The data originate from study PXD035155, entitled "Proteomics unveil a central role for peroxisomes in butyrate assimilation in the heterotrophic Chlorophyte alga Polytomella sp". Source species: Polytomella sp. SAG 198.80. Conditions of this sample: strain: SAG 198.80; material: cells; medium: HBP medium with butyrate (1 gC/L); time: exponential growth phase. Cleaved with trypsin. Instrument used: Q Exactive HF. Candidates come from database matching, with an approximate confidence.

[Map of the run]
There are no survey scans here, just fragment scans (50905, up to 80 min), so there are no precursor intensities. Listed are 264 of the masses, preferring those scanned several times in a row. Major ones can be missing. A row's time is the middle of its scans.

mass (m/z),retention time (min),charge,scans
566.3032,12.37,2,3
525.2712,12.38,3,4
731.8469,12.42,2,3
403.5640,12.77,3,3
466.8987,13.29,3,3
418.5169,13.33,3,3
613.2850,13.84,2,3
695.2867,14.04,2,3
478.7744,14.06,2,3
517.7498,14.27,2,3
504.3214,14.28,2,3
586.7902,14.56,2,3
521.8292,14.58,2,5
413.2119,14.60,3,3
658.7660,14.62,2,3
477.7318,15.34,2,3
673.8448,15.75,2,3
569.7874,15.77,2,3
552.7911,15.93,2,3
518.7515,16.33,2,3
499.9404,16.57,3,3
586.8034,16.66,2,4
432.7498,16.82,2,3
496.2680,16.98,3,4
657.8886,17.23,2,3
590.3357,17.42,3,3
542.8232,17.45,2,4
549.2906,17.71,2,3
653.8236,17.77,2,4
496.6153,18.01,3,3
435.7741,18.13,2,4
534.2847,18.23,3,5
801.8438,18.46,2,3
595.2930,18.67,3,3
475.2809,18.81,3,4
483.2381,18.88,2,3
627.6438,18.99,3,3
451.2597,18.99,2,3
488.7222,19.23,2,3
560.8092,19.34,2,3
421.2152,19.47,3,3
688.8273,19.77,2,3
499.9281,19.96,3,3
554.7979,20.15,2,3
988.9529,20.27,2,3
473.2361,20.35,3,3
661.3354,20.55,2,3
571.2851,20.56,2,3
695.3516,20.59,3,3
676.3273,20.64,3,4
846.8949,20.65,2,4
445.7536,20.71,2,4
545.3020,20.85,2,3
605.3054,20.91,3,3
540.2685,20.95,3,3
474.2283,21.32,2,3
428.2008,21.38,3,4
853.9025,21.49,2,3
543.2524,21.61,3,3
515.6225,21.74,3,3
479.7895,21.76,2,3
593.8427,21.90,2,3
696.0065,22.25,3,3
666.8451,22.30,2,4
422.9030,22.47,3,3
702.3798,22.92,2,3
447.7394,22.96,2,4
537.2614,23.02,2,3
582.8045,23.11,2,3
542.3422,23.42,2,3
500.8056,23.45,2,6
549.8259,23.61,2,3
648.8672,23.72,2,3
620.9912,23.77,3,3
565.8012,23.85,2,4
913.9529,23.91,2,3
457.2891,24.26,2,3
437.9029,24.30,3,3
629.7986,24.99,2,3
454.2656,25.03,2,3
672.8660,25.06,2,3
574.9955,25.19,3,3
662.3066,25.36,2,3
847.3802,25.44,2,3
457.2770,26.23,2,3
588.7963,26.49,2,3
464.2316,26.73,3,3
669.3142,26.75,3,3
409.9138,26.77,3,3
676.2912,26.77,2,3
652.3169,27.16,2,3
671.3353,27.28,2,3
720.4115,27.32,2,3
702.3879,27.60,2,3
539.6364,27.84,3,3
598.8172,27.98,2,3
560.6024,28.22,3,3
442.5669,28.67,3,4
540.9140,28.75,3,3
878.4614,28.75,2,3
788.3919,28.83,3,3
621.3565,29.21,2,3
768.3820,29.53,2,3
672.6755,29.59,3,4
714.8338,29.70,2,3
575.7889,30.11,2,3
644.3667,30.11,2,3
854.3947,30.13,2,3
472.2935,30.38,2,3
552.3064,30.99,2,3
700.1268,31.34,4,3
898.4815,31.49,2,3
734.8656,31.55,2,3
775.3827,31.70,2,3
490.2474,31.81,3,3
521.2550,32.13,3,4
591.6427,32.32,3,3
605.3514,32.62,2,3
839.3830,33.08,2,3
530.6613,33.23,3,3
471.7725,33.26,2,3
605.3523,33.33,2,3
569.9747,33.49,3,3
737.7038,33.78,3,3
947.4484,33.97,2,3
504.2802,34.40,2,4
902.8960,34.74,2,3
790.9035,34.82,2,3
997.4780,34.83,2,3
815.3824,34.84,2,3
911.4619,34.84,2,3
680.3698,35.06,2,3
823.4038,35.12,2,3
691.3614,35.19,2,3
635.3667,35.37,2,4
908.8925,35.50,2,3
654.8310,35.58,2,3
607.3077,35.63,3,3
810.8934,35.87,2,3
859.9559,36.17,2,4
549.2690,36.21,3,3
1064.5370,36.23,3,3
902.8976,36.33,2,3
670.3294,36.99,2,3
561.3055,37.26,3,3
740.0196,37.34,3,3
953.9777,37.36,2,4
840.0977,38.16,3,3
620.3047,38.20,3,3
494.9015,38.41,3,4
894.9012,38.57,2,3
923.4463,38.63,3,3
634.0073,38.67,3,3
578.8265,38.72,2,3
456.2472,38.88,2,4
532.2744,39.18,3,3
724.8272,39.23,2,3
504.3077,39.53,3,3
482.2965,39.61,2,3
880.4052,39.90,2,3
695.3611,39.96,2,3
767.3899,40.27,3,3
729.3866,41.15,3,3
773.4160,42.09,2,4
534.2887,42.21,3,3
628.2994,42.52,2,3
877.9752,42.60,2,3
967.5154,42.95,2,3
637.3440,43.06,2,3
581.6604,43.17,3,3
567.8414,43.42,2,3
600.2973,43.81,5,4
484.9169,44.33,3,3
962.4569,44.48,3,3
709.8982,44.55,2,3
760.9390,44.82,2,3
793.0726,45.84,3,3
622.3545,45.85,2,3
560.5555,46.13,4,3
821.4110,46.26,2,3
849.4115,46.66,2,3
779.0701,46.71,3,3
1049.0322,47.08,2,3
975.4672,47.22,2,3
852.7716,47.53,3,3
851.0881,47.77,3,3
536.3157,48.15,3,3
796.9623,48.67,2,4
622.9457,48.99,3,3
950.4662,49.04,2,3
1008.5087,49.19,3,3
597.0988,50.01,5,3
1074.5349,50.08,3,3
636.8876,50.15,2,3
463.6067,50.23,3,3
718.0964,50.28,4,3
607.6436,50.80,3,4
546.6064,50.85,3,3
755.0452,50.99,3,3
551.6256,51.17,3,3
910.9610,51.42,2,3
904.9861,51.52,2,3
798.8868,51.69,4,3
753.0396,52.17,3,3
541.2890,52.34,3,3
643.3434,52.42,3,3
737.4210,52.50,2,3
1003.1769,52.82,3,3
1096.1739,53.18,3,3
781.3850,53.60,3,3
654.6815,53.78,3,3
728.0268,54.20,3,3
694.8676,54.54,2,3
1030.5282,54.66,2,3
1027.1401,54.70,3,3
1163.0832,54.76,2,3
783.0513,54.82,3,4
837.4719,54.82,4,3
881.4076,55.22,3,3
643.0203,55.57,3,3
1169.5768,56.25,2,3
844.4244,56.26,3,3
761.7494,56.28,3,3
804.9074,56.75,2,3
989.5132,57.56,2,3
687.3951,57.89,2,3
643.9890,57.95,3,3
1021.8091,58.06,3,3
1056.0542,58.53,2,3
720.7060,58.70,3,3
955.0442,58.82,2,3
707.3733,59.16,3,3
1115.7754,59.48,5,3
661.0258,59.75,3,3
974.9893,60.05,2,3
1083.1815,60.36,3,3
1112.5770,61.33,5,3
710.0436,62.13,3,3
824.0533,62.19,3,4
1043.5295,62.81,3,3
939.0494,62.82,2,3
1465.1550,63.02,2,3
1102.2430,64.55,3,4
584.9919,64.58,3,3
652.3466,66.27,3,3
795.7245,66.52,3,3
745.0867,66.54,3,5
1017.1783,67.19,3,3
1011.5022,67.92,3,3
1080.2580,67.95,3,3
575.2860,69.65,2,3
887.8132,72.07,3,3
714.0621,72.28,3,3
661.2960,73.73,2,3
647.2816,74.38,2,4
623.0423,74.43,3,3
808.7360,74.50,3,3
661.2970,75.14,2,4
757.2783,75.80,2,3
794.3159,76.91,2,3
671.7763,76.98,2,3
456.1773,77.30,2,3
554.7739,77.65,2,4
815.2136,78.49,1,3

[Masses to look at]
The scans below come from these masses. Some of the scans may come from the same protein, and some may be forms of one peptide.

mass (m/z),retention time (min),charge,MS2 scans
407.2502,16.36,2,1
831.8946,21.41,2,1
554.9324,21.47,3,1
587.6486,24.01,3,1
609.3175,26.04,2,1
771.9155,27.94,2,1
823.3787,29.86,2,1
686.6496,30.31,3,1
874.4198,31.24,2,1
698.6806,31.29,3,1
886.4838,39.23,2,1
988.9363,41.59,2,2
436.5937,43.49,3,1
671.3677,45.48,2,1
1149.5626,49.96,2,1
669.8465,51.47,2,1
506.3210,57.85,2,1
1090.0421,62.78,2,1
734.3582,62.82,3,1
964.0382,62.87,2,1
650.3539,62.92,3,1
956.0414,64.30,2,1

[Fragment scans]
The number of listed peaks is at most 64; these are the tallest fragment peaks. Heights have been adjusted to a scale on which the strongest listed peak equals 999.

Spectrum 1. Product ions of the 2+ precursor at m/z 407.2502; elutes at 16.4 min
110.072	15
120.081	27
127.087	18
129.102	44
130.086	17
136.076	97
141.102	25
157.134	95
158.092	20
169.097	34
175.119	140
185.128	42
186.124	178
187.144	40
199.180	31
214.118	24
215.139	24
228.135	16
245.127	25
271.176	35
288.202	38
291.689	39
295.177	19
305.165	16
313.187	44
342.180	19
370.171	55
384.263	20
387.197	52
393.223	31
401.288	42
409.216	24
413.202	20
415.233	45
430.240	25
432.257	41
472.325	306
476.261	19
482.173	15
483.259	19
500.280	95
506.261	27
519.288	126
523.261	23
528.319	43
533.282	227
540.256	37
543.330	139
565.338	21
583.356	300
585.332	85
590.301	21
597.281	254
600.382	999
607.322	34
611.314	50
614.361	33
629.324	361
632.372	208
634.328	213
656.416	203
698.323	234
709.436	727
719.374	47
Sequence: NVQALIR, probability 98%
From: Mitochondrial import receptor subunit TOM20 (PPAR00522_LOCUS22464, A0A7S0VMK6, Polytomella parva)
Peak identities: 158.092 y1-NH3, 175.119 y1, 186.124 a2, 214.118 b2, 271.176 y2-NH3, 288.202 y2, 313.187 internal-QAL, 342.180 b3, 384.263 y3-NH3, 401.288 y3, 472.325 y4, 583.356 y5-NH3, 600.382 y5

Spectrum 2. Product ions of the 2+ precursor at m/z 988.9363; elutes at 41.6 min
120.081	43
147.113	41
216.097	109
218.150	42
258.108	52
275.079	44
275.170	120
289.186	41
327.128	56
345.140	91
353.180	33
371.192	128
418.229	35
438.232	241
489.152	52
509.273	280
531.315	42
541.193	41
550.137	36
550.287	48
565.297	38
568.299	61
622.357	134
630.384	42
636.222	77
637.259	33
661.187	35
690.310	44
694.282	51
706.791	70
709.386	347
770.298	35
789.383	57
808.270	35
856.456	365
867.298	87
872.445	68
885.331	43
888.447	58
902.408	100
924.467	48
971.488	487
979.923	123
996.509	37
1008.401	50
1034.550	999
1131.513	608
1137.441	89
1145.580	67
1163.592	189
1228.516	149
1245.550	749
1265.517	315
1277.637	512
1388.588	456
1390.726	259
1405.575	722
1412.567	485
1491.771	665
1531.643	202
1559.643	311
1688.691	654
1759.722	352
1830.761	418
Sequence: (ac)-MFGEESEREQFFEAAK, probability 99%
From: Mitochondrial import receptor subunit TOM20 (PPAR00522_LOCUS22464, A0A7S0VMK6, Polytomella parva)
Peak identities: 120.081 imm(F), 147.113 y1, 218.150 y2, 289.186 y3, 418.229 y4, 565.297 y5, 706.791 b11++, 902.408 y15++, 979.923 precursor-H2O++, 1008.401 b8, 1137.441 b9, 1265.517 b10, 1412.567 b11, 1531.643 a12, 1559.643 b12, 1688.691 b13, 1759.722 b14, 1830.761 b15

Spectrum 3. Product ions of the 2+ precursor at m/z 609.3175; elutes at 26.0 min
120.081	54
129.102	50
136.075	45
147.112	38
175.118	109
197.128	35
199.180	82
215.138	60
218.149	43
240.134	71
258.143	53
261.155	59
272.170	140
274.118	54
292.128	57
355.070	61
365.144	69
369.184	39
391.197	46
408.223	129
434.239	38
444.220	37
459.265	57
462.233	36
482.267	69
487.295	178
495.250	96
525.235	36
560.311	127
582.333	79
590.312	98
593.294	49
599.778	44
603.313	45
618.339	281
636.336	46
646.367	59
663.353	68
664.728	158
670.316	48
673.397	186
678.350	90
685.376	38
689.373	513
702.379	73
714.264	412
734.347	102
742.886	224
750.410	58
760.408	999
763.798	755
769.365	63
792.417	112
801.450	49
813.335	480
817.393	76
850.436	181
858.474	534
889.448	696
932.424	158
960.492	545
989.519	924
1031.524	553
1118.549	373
Sequence: VSAAEAAMGAALR, probability 99%
From: Ribosomal RNA-processing protein 12-like conserved domain-containing protein (PPAR00522_LOCUS19090, A0A7S0VI80, Polytomella parva)
Peak identities: 175.118 y1, 240.134 b3-H2O, 258.143 b3, 274.118 internal-AAM, 487.295 y5, 618.339 y6, 689.373 y7, 760.408 y8, 889.448 y9, 960.492 y10, 1031.524 y11, 1118.549 y12

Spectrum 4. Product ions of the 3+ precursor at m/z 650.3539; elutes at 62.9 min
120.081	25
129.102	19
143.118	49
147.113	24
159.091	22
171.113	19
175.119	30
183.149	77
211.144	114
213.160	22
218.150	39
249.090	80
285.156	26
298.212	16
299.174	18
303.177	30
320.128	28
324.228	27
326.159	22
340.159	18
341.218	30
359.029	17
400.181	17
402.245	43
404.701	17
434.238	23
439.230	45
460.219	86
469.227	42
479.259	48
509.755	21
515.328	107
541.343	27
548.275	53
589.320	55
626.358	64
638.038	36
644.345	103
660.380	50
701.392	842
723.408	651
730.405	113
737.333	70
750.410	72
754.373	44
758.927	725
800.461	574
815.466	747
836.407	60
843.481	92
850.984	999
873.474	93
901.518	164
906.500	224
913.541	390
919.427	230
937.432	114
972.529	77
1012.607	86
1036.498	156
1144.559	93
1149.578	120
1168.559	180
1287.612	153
Sequence: no peptide assigned

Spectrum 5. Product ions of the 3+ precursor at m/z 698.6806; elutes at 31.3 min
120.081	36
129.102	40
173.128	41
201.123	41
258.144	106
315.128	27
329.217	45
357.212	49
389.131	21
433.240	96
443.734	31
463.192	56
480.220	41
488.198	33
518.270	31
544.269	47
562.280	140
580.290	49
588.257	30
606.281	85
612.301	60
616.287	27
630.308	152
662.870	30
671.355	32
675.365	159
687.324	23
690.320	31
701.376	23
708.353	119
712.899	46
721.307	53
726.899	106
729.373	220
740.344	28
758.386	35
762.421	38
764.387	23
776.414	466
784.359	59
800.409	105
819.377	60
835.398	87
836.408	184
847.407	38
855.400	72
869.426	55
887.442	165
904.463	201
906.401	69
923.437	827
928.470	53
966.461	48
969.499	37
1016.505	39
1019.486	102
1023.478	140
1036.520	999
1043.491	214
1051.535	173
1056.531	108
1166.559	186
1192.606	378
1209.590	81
Sequence: LKDASDVAQDFQTLESAQK, probability 99%
From: Nop domain-containing protein (PPAR00522_LOCUS10683, A0A7S0YG14, Polytomella parva)
Peak identities: 120.081 imm(F), 129.102 y1-H2O, 258.144 b5++, 315.128 internal-AQD, 329.217 a3, 357.212 b3, 389.131 internal-DASD, 433.240 y4, 443.734 y8-H2O++, 544.269 y5-H2O, 562.280 y5, 612.301 b6-H2O, 630.308 b6, 675.365 y6, 701.376 a7, 729.373 b7, 776.414 y7, 800.409 b8, 869.426 y16++, 887.442 y8-NH3, 904.463 y8, 928.470 b9, 1043.491 b10, 1051.535 y9, 1166.559 y10

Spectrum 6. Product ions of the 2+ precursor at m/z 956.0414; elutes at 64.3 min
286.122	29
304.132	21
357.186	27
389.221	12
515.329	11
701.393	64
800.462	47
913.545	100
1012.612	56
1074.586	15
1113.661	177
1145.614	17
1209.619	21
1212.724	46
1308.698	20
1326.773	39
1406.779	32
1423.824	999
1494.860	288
Sequence: MTAIAPNVTVLVGELVGAR, probability 99%
From: Nop domain-containing protein (PPAR00522_LOCUS10683, A0A7S0YG14, Polytomella parva)
Peak identities: 286.122 b3-H2O, 304.132 b3, 515.329 y5, 701.393 y7, 800.462 y8, 913.545 y9, 1012.612 y10, 1113.661 y11, 1212.724 y12, 1326.773 y13, 1423.824 y14, 1494.860 y15

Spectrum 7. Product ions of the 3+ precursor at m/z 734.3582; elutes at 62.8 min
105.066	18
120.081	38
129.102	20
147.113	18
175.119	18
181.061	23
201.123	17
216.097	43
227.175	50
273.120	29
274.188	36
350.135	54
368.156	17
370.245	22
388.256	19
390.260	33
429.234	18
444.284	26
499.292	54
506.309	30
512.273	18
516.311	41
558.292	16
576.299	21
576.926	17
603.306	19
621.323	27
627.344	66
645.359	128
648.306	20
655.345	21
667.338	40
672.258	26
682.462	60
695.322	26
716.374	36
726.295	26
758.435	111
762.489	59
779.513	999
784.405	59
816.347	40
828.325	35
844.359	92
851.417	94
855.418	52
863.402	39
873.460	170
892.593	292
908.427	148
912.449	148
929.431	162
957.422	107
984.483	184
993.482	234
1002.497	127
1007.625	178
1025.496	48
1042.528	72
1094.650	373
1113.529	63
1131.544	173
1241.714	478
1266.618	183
Sequence: SQGLDFSSILEEDIEQQLK plus a sodium ion in place of a proton (+21.982 Da), site not determined, probability 90%
From: Nop domain-containing protein (PPAR00522_LOCUS10683, A0A7S0YG14, Polytomella parva)
Peak identities: 120.081 imm(F), 129.102 y1-H2O, 147.113 y1, 216.097 b2, 273.120 b3, 370.245 y3-H2O, 388.256 y3, 499.292 y4-NH3, 516.311 y4, 627.344 y5-H2O, 645.359 y5, 758.435 y6, 873.460 y7, 908.427 y15++, 929.431 a9, 957.422 b9, 984.483 y8-H2O, 993.482 y17++, 1002.497 y8, 1113.529 y9-H2O, 1131.544 y9

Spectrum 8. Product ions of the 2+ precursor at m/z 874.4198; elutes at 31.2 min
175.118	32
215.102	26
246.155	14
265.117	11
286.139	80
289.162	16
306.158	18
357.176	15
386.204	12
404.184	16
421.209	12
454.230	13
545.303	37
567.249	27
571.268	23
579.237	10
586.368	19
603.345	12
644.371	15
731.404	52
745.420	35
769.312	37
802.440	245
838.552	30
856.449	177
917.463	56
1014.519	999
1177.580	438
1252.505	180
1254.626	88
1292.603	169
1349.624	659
Sequence: VDALGDYPDASVGLEAR, probability 90%
From: Nop domain-containing protein (PPAR00522_LOCUS10683, A0A7S0YG14, Polytomella parva)
Peak identities: 175.118 y1, 215.102 b2, 246.155 y2, 286.139 b3, 357.176 internal-DALG, 545.303 y5, 571.268 b6, 644.371 y6, 731.404 y7, 802.440 y8, 917.463 y9, 1014.519 y10, 1177.580 y11, 1292.603 y12, 1349.624 y13

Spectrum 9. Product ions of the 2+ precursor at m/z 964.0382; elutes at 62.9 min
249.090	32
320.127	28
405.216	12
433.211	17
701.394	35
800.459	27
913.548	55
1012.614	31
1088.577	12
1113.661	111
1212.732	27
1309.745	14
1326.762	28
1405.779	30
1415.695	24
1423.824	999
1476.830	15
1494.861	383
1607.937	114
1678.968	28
Compared with scan 6, the neutral mass is about 15.99 Da heavier. The peaks in common include scan 6's y8, y9, y10, y11, y12, y13, y14 and y15. Shifted by that mass: scan 6's b3 to 320.127.
Sequence: M(ox)TAIAPNVTVLVGELVGAR, probability 99%
From: Nop domain-containing protein (PPAR00522_LOCUS10683, A0A7S0YG14, Polytomella parva)
Peak identities: 249.090 b2, 320.127 b3, 405.216 a4, 433.211 b4, 701.394 y7, 800.459 y8, 913.548 y9, 1012.614 y10, 1113.661 y11, 1212.732 y12, 1309.745 y13-NH3, 1326.762 y13, 1423.824 y14, 1494.861 y15, 1607.937 y16, 1678.968 y17

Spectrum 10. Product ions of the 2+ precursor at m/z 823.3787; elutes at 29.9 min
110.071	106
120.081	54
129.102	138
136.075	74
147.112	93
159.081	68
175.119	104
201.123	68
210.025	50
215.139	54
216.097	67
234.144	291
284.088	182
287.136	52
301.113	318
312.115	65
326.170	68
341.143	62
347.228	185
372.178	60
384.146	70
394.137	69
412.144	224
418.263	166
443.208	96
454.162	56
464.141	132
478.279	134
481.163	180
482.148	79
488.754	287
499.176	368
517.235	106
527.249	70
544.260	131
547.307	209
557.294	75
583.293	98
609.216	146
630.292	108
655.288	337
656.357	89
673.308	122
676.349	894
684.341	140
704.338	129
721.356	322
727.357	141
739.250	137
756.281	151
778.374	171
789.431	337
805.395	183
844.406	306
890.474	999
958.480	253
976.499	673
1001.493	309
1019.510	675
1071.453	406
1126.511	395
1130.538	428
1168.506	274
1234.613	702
Sequence: (pyro)-QGDQSQETIEEAISK, probability 99%
From: Mitochondrial import receptor subunit TOM20 (PPAR00522_LOCUS22464, A0A7S0VMK6, Polytomella parva)
Peak identities: 129.102 y1-H2O, 147.112 y1, 201.123 internal-IS, 215.139 internal-TI, 216.097 internal-QS, 234.144 y2, 284.088 b3, 301.113 internal-GDQ, 347.228 y3, 372.178 internal-IEE, 394.137 b4-H2O, 412.144 b4, 418.263 y4, 481.163 b5-H2O, 482.148 b5-NH3, 499.176 b5, 547.307 y5, 676.349 y6, 739.250 b7-NH3, 756.281 b7, 789.431 y7, 890.474 y8, 1019.510 y9, 1234.613 y11

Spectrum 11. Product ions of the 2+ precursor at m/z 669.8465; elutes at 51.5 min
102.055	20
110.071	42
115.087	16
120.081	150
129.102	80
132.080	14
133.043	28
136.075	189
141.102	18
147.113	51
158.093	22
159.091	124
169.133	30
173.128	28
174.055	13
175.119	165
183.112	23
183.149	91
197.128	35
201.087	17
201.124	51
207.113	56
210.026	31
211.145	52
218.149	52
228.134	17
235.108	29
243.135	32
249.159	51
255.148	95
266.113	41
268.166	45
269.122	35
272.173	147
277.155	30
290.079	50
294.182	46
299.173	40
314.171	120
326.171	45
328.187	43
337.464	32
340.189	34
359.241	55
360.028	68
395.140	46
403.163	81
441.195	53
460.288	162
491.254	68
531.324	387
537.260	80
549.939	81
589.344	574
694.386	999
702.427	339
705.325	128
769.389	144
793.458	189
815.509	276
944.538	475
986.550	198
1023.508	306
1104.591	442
Sequence: AYC(cam)ELLGFLPR, probability 99%
From: Uncharacterized protein (PPAR00522_LOCUS12472, A0A7S0UZZ1, Polytomella parva)
Peak identities: 102.055 imm(E), 120.081 imm(F), 133.043 imm(C(cam)), 136.075 imm(Y), 158.093 y1-NH3, 175.119 y1, 183.149 internal-LP-CO, 207.113 a2, 211.145 internal-LP, 235.108 b2, 243.135 internal-EL, 255.148 y2-NH3, 272.173 y2, 290.079 internal-C(cam)E, 395.140 b3, 403.163 internal-C(cam)EL, 589.344 y5, 702.427 y6, 815.509 y7, 944.538 y8, 1104.591 y9
Another precursor seems to contribute: VDVLYEGPLDDVYATAIR [z=3] - 314.171 b3, 359.241 y3, 460.288 y4, 531.324 y5, 694.386 y6, 793.458 y7, 1023.508 y9

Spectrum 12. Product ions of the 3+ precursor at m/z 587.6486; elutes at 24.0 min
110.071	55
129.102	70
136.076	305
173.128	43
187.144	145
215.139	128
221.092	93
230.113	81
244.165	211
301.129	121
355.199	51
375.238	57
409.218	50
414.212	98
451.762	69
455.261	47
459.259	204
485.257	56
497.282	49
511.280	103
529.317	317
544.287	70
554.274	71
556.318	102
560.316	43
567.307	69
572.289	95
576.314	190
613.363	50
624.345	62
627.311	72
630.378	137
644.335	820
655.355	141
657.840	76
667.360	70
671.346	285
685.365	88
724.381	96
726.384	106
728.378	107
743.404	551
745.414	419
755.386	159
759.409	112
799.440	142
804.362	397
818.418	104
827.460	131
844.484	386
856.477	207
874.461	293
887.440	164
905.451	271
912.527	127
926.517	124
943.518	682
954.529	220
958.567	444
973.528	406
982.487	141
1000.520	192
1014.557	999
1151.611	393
Sequence: YGLIYHASLVGQSQPK, probability 99%
From: Nop domain-containing protein (PPAR00522_LOCUS10683, A0A7S0YG14, Polytomella parva)
Peak identities: 110.071 imm(H), 129.102 y1-H2O, 136.076 imm(Y), 221.092 b2, 244.165 y2, 301.129 internal-YH, 355.199 y3-NH3, 409.218 internal-HASL, 414.212 internal-IYH, 459.259 y4, 567.307 y11-H2O++, 576.314 y11++, 627.311 y6-NH3, 644.335 y6, 657.840 y12++, 726.384 y7-NH3, 743.404 y7, 799.440 y15++, 818.418 b7, 887.440 b8-H2O, 905.451 b8, 943.518 y9, 1000.520 b9-H2O, 1014.557 y10, 1151.611 y11

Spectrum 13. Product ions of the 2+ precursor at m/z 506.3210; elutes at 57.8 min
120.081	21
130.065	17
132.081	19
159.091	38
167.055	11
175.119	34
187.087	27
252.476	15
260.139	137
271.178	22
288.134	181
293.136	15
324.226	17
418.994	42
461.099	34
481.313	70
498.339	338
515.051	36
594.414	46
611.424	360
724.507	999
Sequence: TWLLPLLR, probability 99%
From: Ribosomal RNA-processing protein 12-like conserved domain-containing protein (PPAR00522_LOCUS19090, A0A7S0VI80, Polytomella parva)
Peak identities: 159.091 imm(W), 175.119 y1, 260.139 a2, 271.178 y2-NH3, 288.134 b2, 324.226 internal-LLP, 481.313 y4-NH3, 498.339 y4, 611.424 y5, 724.507 y6

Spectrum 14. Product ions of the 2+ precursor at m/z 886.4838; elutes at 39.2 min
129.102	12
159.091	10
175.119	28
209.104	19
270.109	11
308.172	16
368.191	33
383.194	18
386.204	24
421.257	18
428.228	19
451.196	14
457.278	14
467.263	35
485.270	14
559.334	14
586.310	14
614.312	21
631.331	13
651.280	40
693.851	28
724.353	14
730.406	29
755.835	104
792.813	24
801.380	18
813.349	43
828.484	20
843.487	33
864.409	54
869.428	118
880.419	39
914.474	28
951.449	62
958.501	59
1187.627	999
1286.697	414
Sequence: AVNTVVPLLASESESVR selected as M+1, probability 90%
From: Ribosomal RNA-processing protein 12-like conserved domain-containing protein (PPAR00522_LOCUS19090, A0A7S0VI80, Polytomella parva)
Peak identities: 175.119 y1, 368.191 b4-H2O, 386.204 b4, 457.278 a5, 467.263 b5-H2O, 485.270 b5, 864.409 y8, 1187.627 y11, 1286.697 y12

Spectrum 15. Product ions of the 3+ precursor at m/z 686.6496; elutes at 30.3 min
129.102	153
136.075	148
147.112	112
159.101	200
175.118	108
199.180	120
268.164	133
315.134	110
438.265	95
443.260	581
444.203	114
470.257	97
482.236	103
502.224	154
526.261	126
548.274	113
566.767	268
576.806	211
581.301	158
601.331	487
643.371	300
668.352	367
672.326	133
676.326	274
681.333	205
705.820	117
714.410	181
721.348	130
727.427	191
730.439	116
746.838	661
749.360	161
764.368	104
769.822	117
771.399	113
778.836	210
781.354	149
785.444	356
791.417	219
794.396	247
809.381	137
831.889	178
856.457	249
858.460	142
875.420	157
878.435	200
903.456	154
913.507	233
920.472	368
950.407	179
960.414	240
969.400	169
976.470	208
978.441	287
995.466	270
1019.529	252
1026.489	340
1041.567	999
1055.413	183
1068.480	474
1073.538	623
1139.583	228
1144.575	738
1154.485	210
Sequence: SVC(cam)TSINEVVC(cam)HGIPDDR, probability 90%
From: Methionine aminopeptidase (PPAR00522_LOCUS17650, A0A6U0Y245, Polytomella parva)
Peak identities: 175.118 y1, 502.224 y4, 672.326 y6, 705.820 y12++, 809.381 y7, 969.400 y8, 1068.480 y9

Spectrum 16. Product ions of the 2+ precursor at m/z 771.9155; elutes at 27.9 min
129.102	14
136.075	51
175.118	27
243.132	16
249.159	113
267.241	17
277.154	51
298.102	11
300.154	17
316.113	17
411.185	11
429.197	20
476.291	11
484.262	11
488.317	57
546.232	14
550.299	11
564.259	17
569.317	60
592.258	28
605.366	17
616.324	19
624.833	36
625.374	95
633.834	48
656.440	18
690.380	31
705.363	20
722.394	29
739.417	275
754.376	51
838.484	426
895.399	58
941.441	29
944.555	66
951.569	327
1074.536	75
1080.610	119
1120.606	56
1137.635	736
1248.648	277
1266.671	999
Sequence: none found

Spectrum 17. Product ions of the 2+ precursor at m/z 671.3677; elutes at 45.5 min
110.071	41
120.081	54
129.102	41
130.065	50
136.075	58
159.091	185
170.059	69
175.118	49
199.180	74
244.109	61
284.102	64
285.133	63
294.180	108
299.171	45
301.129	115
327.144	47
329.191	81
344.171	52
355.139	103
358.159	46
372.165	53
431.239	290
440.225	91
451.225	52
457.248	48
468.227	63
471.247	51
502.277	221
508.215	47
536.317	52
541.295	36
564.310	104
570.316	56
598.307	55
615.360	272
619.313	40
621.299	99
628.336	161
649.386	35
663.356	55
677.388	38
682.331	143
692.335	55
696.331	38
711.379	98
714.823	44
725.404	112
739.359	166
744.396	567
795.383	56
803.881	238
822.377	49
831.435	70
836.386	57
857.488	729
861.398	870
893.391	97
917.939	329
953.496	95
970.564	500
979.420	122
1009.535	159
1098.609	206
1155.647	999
Sequence: WGGALLELAHFK, probability 99%
From: Mitochondrial import receptor subunit TOM20 (PPAR00522_LOCUS22464, A0A7S0VMK6, Polytomella parva)
Peak identities: 110.071 imm(H), 120.081 imm(F), 129.102 y1-H2O, 159.091 imm(W), 244.109 b2, 285.133 internal-HF, 294.180 y2, 299.171 internal-GGAL, 301.129 b3, 344.171 a4, 372.165 b4, 431.239 y3, 451.225 internal-ELAH, 502.277 y4, 541.295 y10-NH3++, 598.307 b11++, 615.360 y5, 744.396 y6, 857.488 y7, 970.564 y8, 1098.609 y10, 1155.647 y11

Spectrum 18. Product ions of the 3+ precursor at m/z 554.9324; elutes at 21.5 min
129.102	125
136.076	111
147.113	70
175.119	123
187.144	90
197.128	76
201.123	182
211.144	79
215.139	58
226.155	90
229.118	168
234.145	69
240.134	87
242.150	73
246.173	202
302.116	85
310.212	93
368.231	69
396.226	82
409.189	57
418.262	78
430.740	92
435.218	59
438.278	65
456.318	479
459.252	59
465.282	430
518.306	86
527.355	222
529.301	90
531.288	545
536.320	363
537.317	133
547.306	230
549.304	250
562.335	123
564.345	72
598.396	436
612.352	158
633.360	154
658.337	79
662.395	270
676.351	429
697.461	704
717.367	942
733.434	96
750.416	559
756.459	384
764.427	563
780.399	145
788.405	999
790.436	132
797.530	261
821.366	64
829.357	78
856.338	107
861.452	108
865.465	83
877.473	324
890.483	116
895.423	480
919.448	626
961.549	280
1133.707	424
Relative to scan 10, the neutral mass is about 17.03 Da heavier. The peaks in common include scan 10's y1, y2, y4, y5, y6 and y8.
Sequence: QGDQSQETIEEAISK, probability 90%
From: Mitochondrial import receptor subunit TOM20 (PPAR00522_LOCUS22464, A0A7S0VMK6, Polytomella parva)
Peak identities: 129.102 y1-H2O, 147.113 y1, 201.123 y4-NH3++, 234.145 y2, 418.262 y4, 529.301 y5-H2O, 547.306 y5, 658.337 y6-H2O, 676.351 y6, 856.338 b8-H2O, 890.483 y8

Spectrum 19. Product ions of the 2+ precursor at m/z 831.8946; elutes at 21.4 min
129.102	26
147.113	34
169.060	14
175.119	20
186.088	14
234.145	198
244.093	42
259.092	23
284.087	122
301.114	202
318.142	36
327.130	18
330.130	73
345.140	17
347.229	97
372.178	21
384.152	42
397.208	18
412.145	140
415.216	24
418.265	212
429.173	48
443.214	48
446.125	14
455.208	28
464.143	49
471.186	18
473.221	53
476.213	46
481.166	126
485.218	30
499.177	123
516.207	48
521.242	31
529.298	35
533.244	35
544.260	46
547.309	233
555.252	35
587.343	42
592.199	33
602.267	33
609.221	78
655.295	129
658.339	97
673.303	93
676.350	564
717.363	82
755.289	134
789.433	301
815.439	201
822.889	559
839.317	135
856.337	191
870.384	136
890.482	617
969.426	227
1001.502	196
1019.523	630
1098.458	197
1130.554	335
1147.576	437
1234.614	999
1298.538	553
The same neutral mass as scan 18, in a different charge state and at about the same time. Recurring here: that scan's y1, y2, y4, y5, y6 and y8.
Sequence: QGDQSQETIEEAISK, probability 99%
From: Mitochondrial import receptor subunit TOM20 (PPAR00522_LOCUS22464, A0A7S0VMK6, Polytomella parva)
Peak identities: 129.102 y1-H2O, 147.113 y1, 169.060 b2-NH3, 186.088 b2, 234.145 y2, 244.093 internal-DQ, 259.092 internal-EE, 284.087 b3-NH3, 301.114 b3, 327.130 internal-SQE-H2O, 330.130 internal-EEA, 345.140 internal-SQE, 347.229 y3, 372.178 internal-IEE, 412.145 b4-NH3, 418.265 y4, 429.173 b4, 443.214 internal-IEEA, 473.221 internal-ETIE, 499.177 b5-NH3, 516.207 b5, 529.298 y5-H2O, 547.309 y5, 658.339 y6-H2O, 676.350 y6, 755.289 b7-H2O, 789.433 y7, 822.889 precursor-H2O++, 856.337 b8-H2O, 890.482 y8, 969.426 b9-H2O, 1019.523 y9, 1098.458 b10-H2O, 1130.554 y10-NH3, 1147.576 y10, 1234.614 y11, 1298.538 b12-H2O

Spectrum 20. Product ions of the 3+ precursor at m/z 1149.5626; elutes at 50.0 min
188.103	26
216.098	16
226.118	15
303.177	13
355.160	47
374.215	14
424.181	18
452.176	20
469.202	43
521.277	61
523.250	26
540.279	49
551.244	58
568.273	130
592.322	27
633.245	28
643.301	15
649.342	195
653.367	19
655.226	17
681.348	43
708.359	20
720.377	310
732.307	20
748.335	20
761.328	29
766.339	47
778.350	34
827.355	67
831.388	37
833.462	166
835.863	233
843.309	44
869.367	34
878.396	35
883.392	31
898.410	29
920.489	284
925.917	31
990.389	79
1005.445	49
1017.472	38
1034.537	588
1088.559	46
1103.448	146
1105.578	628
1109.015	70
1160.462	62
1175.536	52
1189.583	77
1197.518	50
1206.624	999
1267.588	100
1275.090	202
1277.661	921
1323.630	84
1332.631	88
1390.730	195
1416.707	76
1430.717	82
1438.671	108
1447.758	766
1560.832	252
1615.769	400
Sequence: no peptide assigned

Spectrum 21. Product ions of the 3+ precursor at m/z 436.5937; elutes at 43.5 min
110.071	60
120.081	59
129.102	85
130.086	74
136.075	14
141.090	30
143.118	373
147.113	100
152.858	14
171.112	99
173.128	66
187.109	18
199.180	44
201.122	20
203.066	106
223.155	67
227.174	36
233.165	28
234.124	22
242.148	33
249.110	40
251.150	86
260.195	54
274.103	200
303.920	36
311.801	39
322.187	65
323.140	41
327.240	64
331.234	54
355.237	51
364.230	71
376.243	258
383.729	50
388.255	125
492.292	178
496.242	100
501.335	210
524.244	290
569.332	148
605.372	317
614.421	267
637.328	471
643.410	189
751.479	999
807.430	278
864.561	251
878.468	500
Sequence: AVSDALHLLGALK, probability 99%
From: Ribosomal RNA-processing protein 12-like conserved domain-containing protein (PPAR00522_LOCUS19090, A0A7S0VI80, Polytomella parva)
Peak identities: 110.071 imm(H), 129.102 y1-H2O, 130.086 y1-NH3, 143.118 a2, 147.113 y1, 171.112 b2, 187.109 internal-VS, 199.180 internal-LL-CO, 203.066 internal-SD, 223.155 internal-LH-CO, 227.174 internal-LL, 242.148 internal-LGA, 251.150 internal-LH, 260.195 y2, 274.103 internal-SDA, 322.187 internal-ALH, 331.234 y3, 364.230 internal-LHL, 376.243 y7++, 388.255 y4, 501.335 y5, 569.332 y11++, 614.421 y6, 751.479 y7, 807.430 b8, 864.561 y8

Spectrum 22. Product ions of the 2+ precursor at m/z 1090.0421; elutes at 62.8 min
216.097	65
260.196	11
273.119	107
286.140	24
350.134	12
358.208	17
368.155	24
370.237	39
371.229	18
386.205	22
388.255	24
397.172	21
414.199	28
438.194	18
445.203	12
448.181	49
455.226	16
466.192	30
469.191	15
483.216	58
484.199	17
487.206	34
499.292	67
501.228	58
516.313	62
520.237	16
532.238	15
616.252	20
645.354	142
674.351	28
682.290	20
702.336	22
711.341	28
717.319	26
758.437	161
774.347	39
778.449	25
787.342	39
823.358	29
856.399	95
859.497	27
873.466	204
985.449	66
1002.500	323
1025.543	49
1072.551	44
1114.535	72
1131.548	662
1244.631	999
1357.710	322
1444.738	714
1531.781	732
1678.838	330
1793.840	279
Relative to scan 7, the neutral mass is about 21.98 Da lighter. The peaks in common include that scan's b3, y3, y4, y5, y6, y7, y8 and y9.
Sequence: SQGLDFSSILEEDIEQQLK, probability 99%
From: Nop domain-containing protein (PPAR00522_LOCUS10683, A0A7S0YG14, Polytomella parva)
Peak identities: 216.097 b2, 260.196 y2, 273.119 b3, 286.140 internal-GLD, 350.134 internal-DFS, 358.208 a4, 371.229 y3-NH3, 386.205 b4, 388.255 y3, 414.199 internal-QGLD, 483.216 b5-H2O, 484.199 b5-NH3, 499.292 y4-NH3, 501.228 b5, 516.313 y4, 645.354 y5, 717.319 b7-H2O, 758.437 y6, 873.466 y7, 1002.500 y8, 1114.535 y9-NH3, 1131.548 y9, 1244.631 y10, 1357.710 y11, 1444.738 y12, 1531.781 y13, 1678.838 y14

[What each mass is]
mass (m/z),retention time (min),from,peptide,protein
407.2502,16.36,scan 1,NVQALIR,Mitochondrial import receptor subunit TOM20 (A0A7S0VMK6)
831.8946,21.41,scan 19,QGDQSQETIEEAISK,Mitochondrial import receptor subunit TOM20 (A0A7S0VMK6)
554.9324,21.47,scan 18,QGDQSQETIEEAISK,Mitochondrial import receptor subunit TOM20 (A0A7S0VMK6)
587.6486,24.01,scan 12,YGLIYHASLVGQSQPK,Nop domain-containing protein (A0A7S0YG14)
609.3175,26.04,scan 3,VSAAEAAMGAALR,Ribosomal RNA-processing protein 12-like conserved domain-containing protein (A0A7S0VI80)
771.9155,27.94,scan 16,not assigned,-
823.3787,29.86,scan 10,(pyro)-QGDQSQETIEEAISK,Mitochondrial import receptor subunit TOM20 (A0A7S0VMK6)
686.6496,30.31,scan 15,SVC(cam)TSINEVVC(cam)HGIPDDR,Methionine aminopeptidase (A0A6U0Y245)
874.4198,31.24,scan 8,VDALGDYPDASVGLEAR,Nop domain-containing protein (A0A7S0YG14)
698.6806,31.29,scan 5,LKDASDVAQDFQTLESAQK,Nop domain-containing protein (A0A7S0YG14)
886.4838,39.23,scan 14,AVNTVVPLLASESESVR selected as M+1,Ribosomal RNA-processing protein 12-like conserved domain-containing protein (A0A7S0VI80)
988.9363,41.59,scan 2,(ac)-MFGEESEREQFFEAAK,Mitochondrial import receptor subunit TOM20 (A0A7S0VMK6)
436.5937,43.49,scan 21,AVSDALHLLGALK,Ribosomal RNA-processing protein 12-like conserved domain-containing protein (A0A7S0VI80)
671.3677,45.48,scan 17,WGGALLELAHFK,Mitochondrial import receptor subunit TOM20 (A0A7S0VMK6)
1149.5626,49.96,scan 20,not assigned,-
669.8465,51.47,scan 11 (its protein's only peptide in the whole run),AYC(cam)ELLGFLPR,Uncharacterized protein (A0A7S0UZZ1) (rests on one peptide)
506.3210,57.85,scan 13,TWLLPLLR,Ribosomal RNA-processing protein 12-like conserved domain-containing protein (A0A7S0VI80)
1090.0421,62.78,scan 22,SQGLDFSSILEEDIEQQLK,Nop domain-containing protein (A0A7S0YG14)
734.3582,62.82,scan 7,SQGLDFSSILEEDIEQQLK with a sodium ion in place of a proton (+21.982 Da) (unlocalised),Nop domain-containing protein (A0A7S0YG14)
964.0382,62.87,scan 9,M(ox)TAIAPNVTVLVGELVGAR,Nop domain-containing protein (A0A7S0YG14)
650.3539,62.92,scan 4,not assigned,-
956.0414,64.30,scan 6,MTAIAPNVTVLVGELVGAR,Nop domain-containing protein (A0A7S0YG14)

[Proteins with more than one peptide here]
- Scans 1, 2, 10, 17, 18 and 19: 4 peptides of Mitochondrial import receptor subunit TOM20 (PPAR00522_LOCUS22464, A0A7S0VMK6, Polytomella parva). These scans cover residues 1-16 and 29-62 of its 191 residues.
- Scans 3, 13, 14 and 21: 4 peptides of Ribosomal RNA-processing protein 12-like conserved domain-containing protein (PPAR00522_LOCUS19090, A0A7S0VI80, Polytomella parva). These scans cover residues 101-113, 219-235, 379-391 and 418-425 of its 541 residues.
- Scans 5, 6, 7, 8, 9, 12 and 22: 5 peptides of Nop domain-containing protein (PPAR00522_LOCUS10683, A0A7S0YG14, Polytomella parva). These scans cover residues 21-39, 214-232, 276-294, 335-350 and 369-385 of its 446 residues.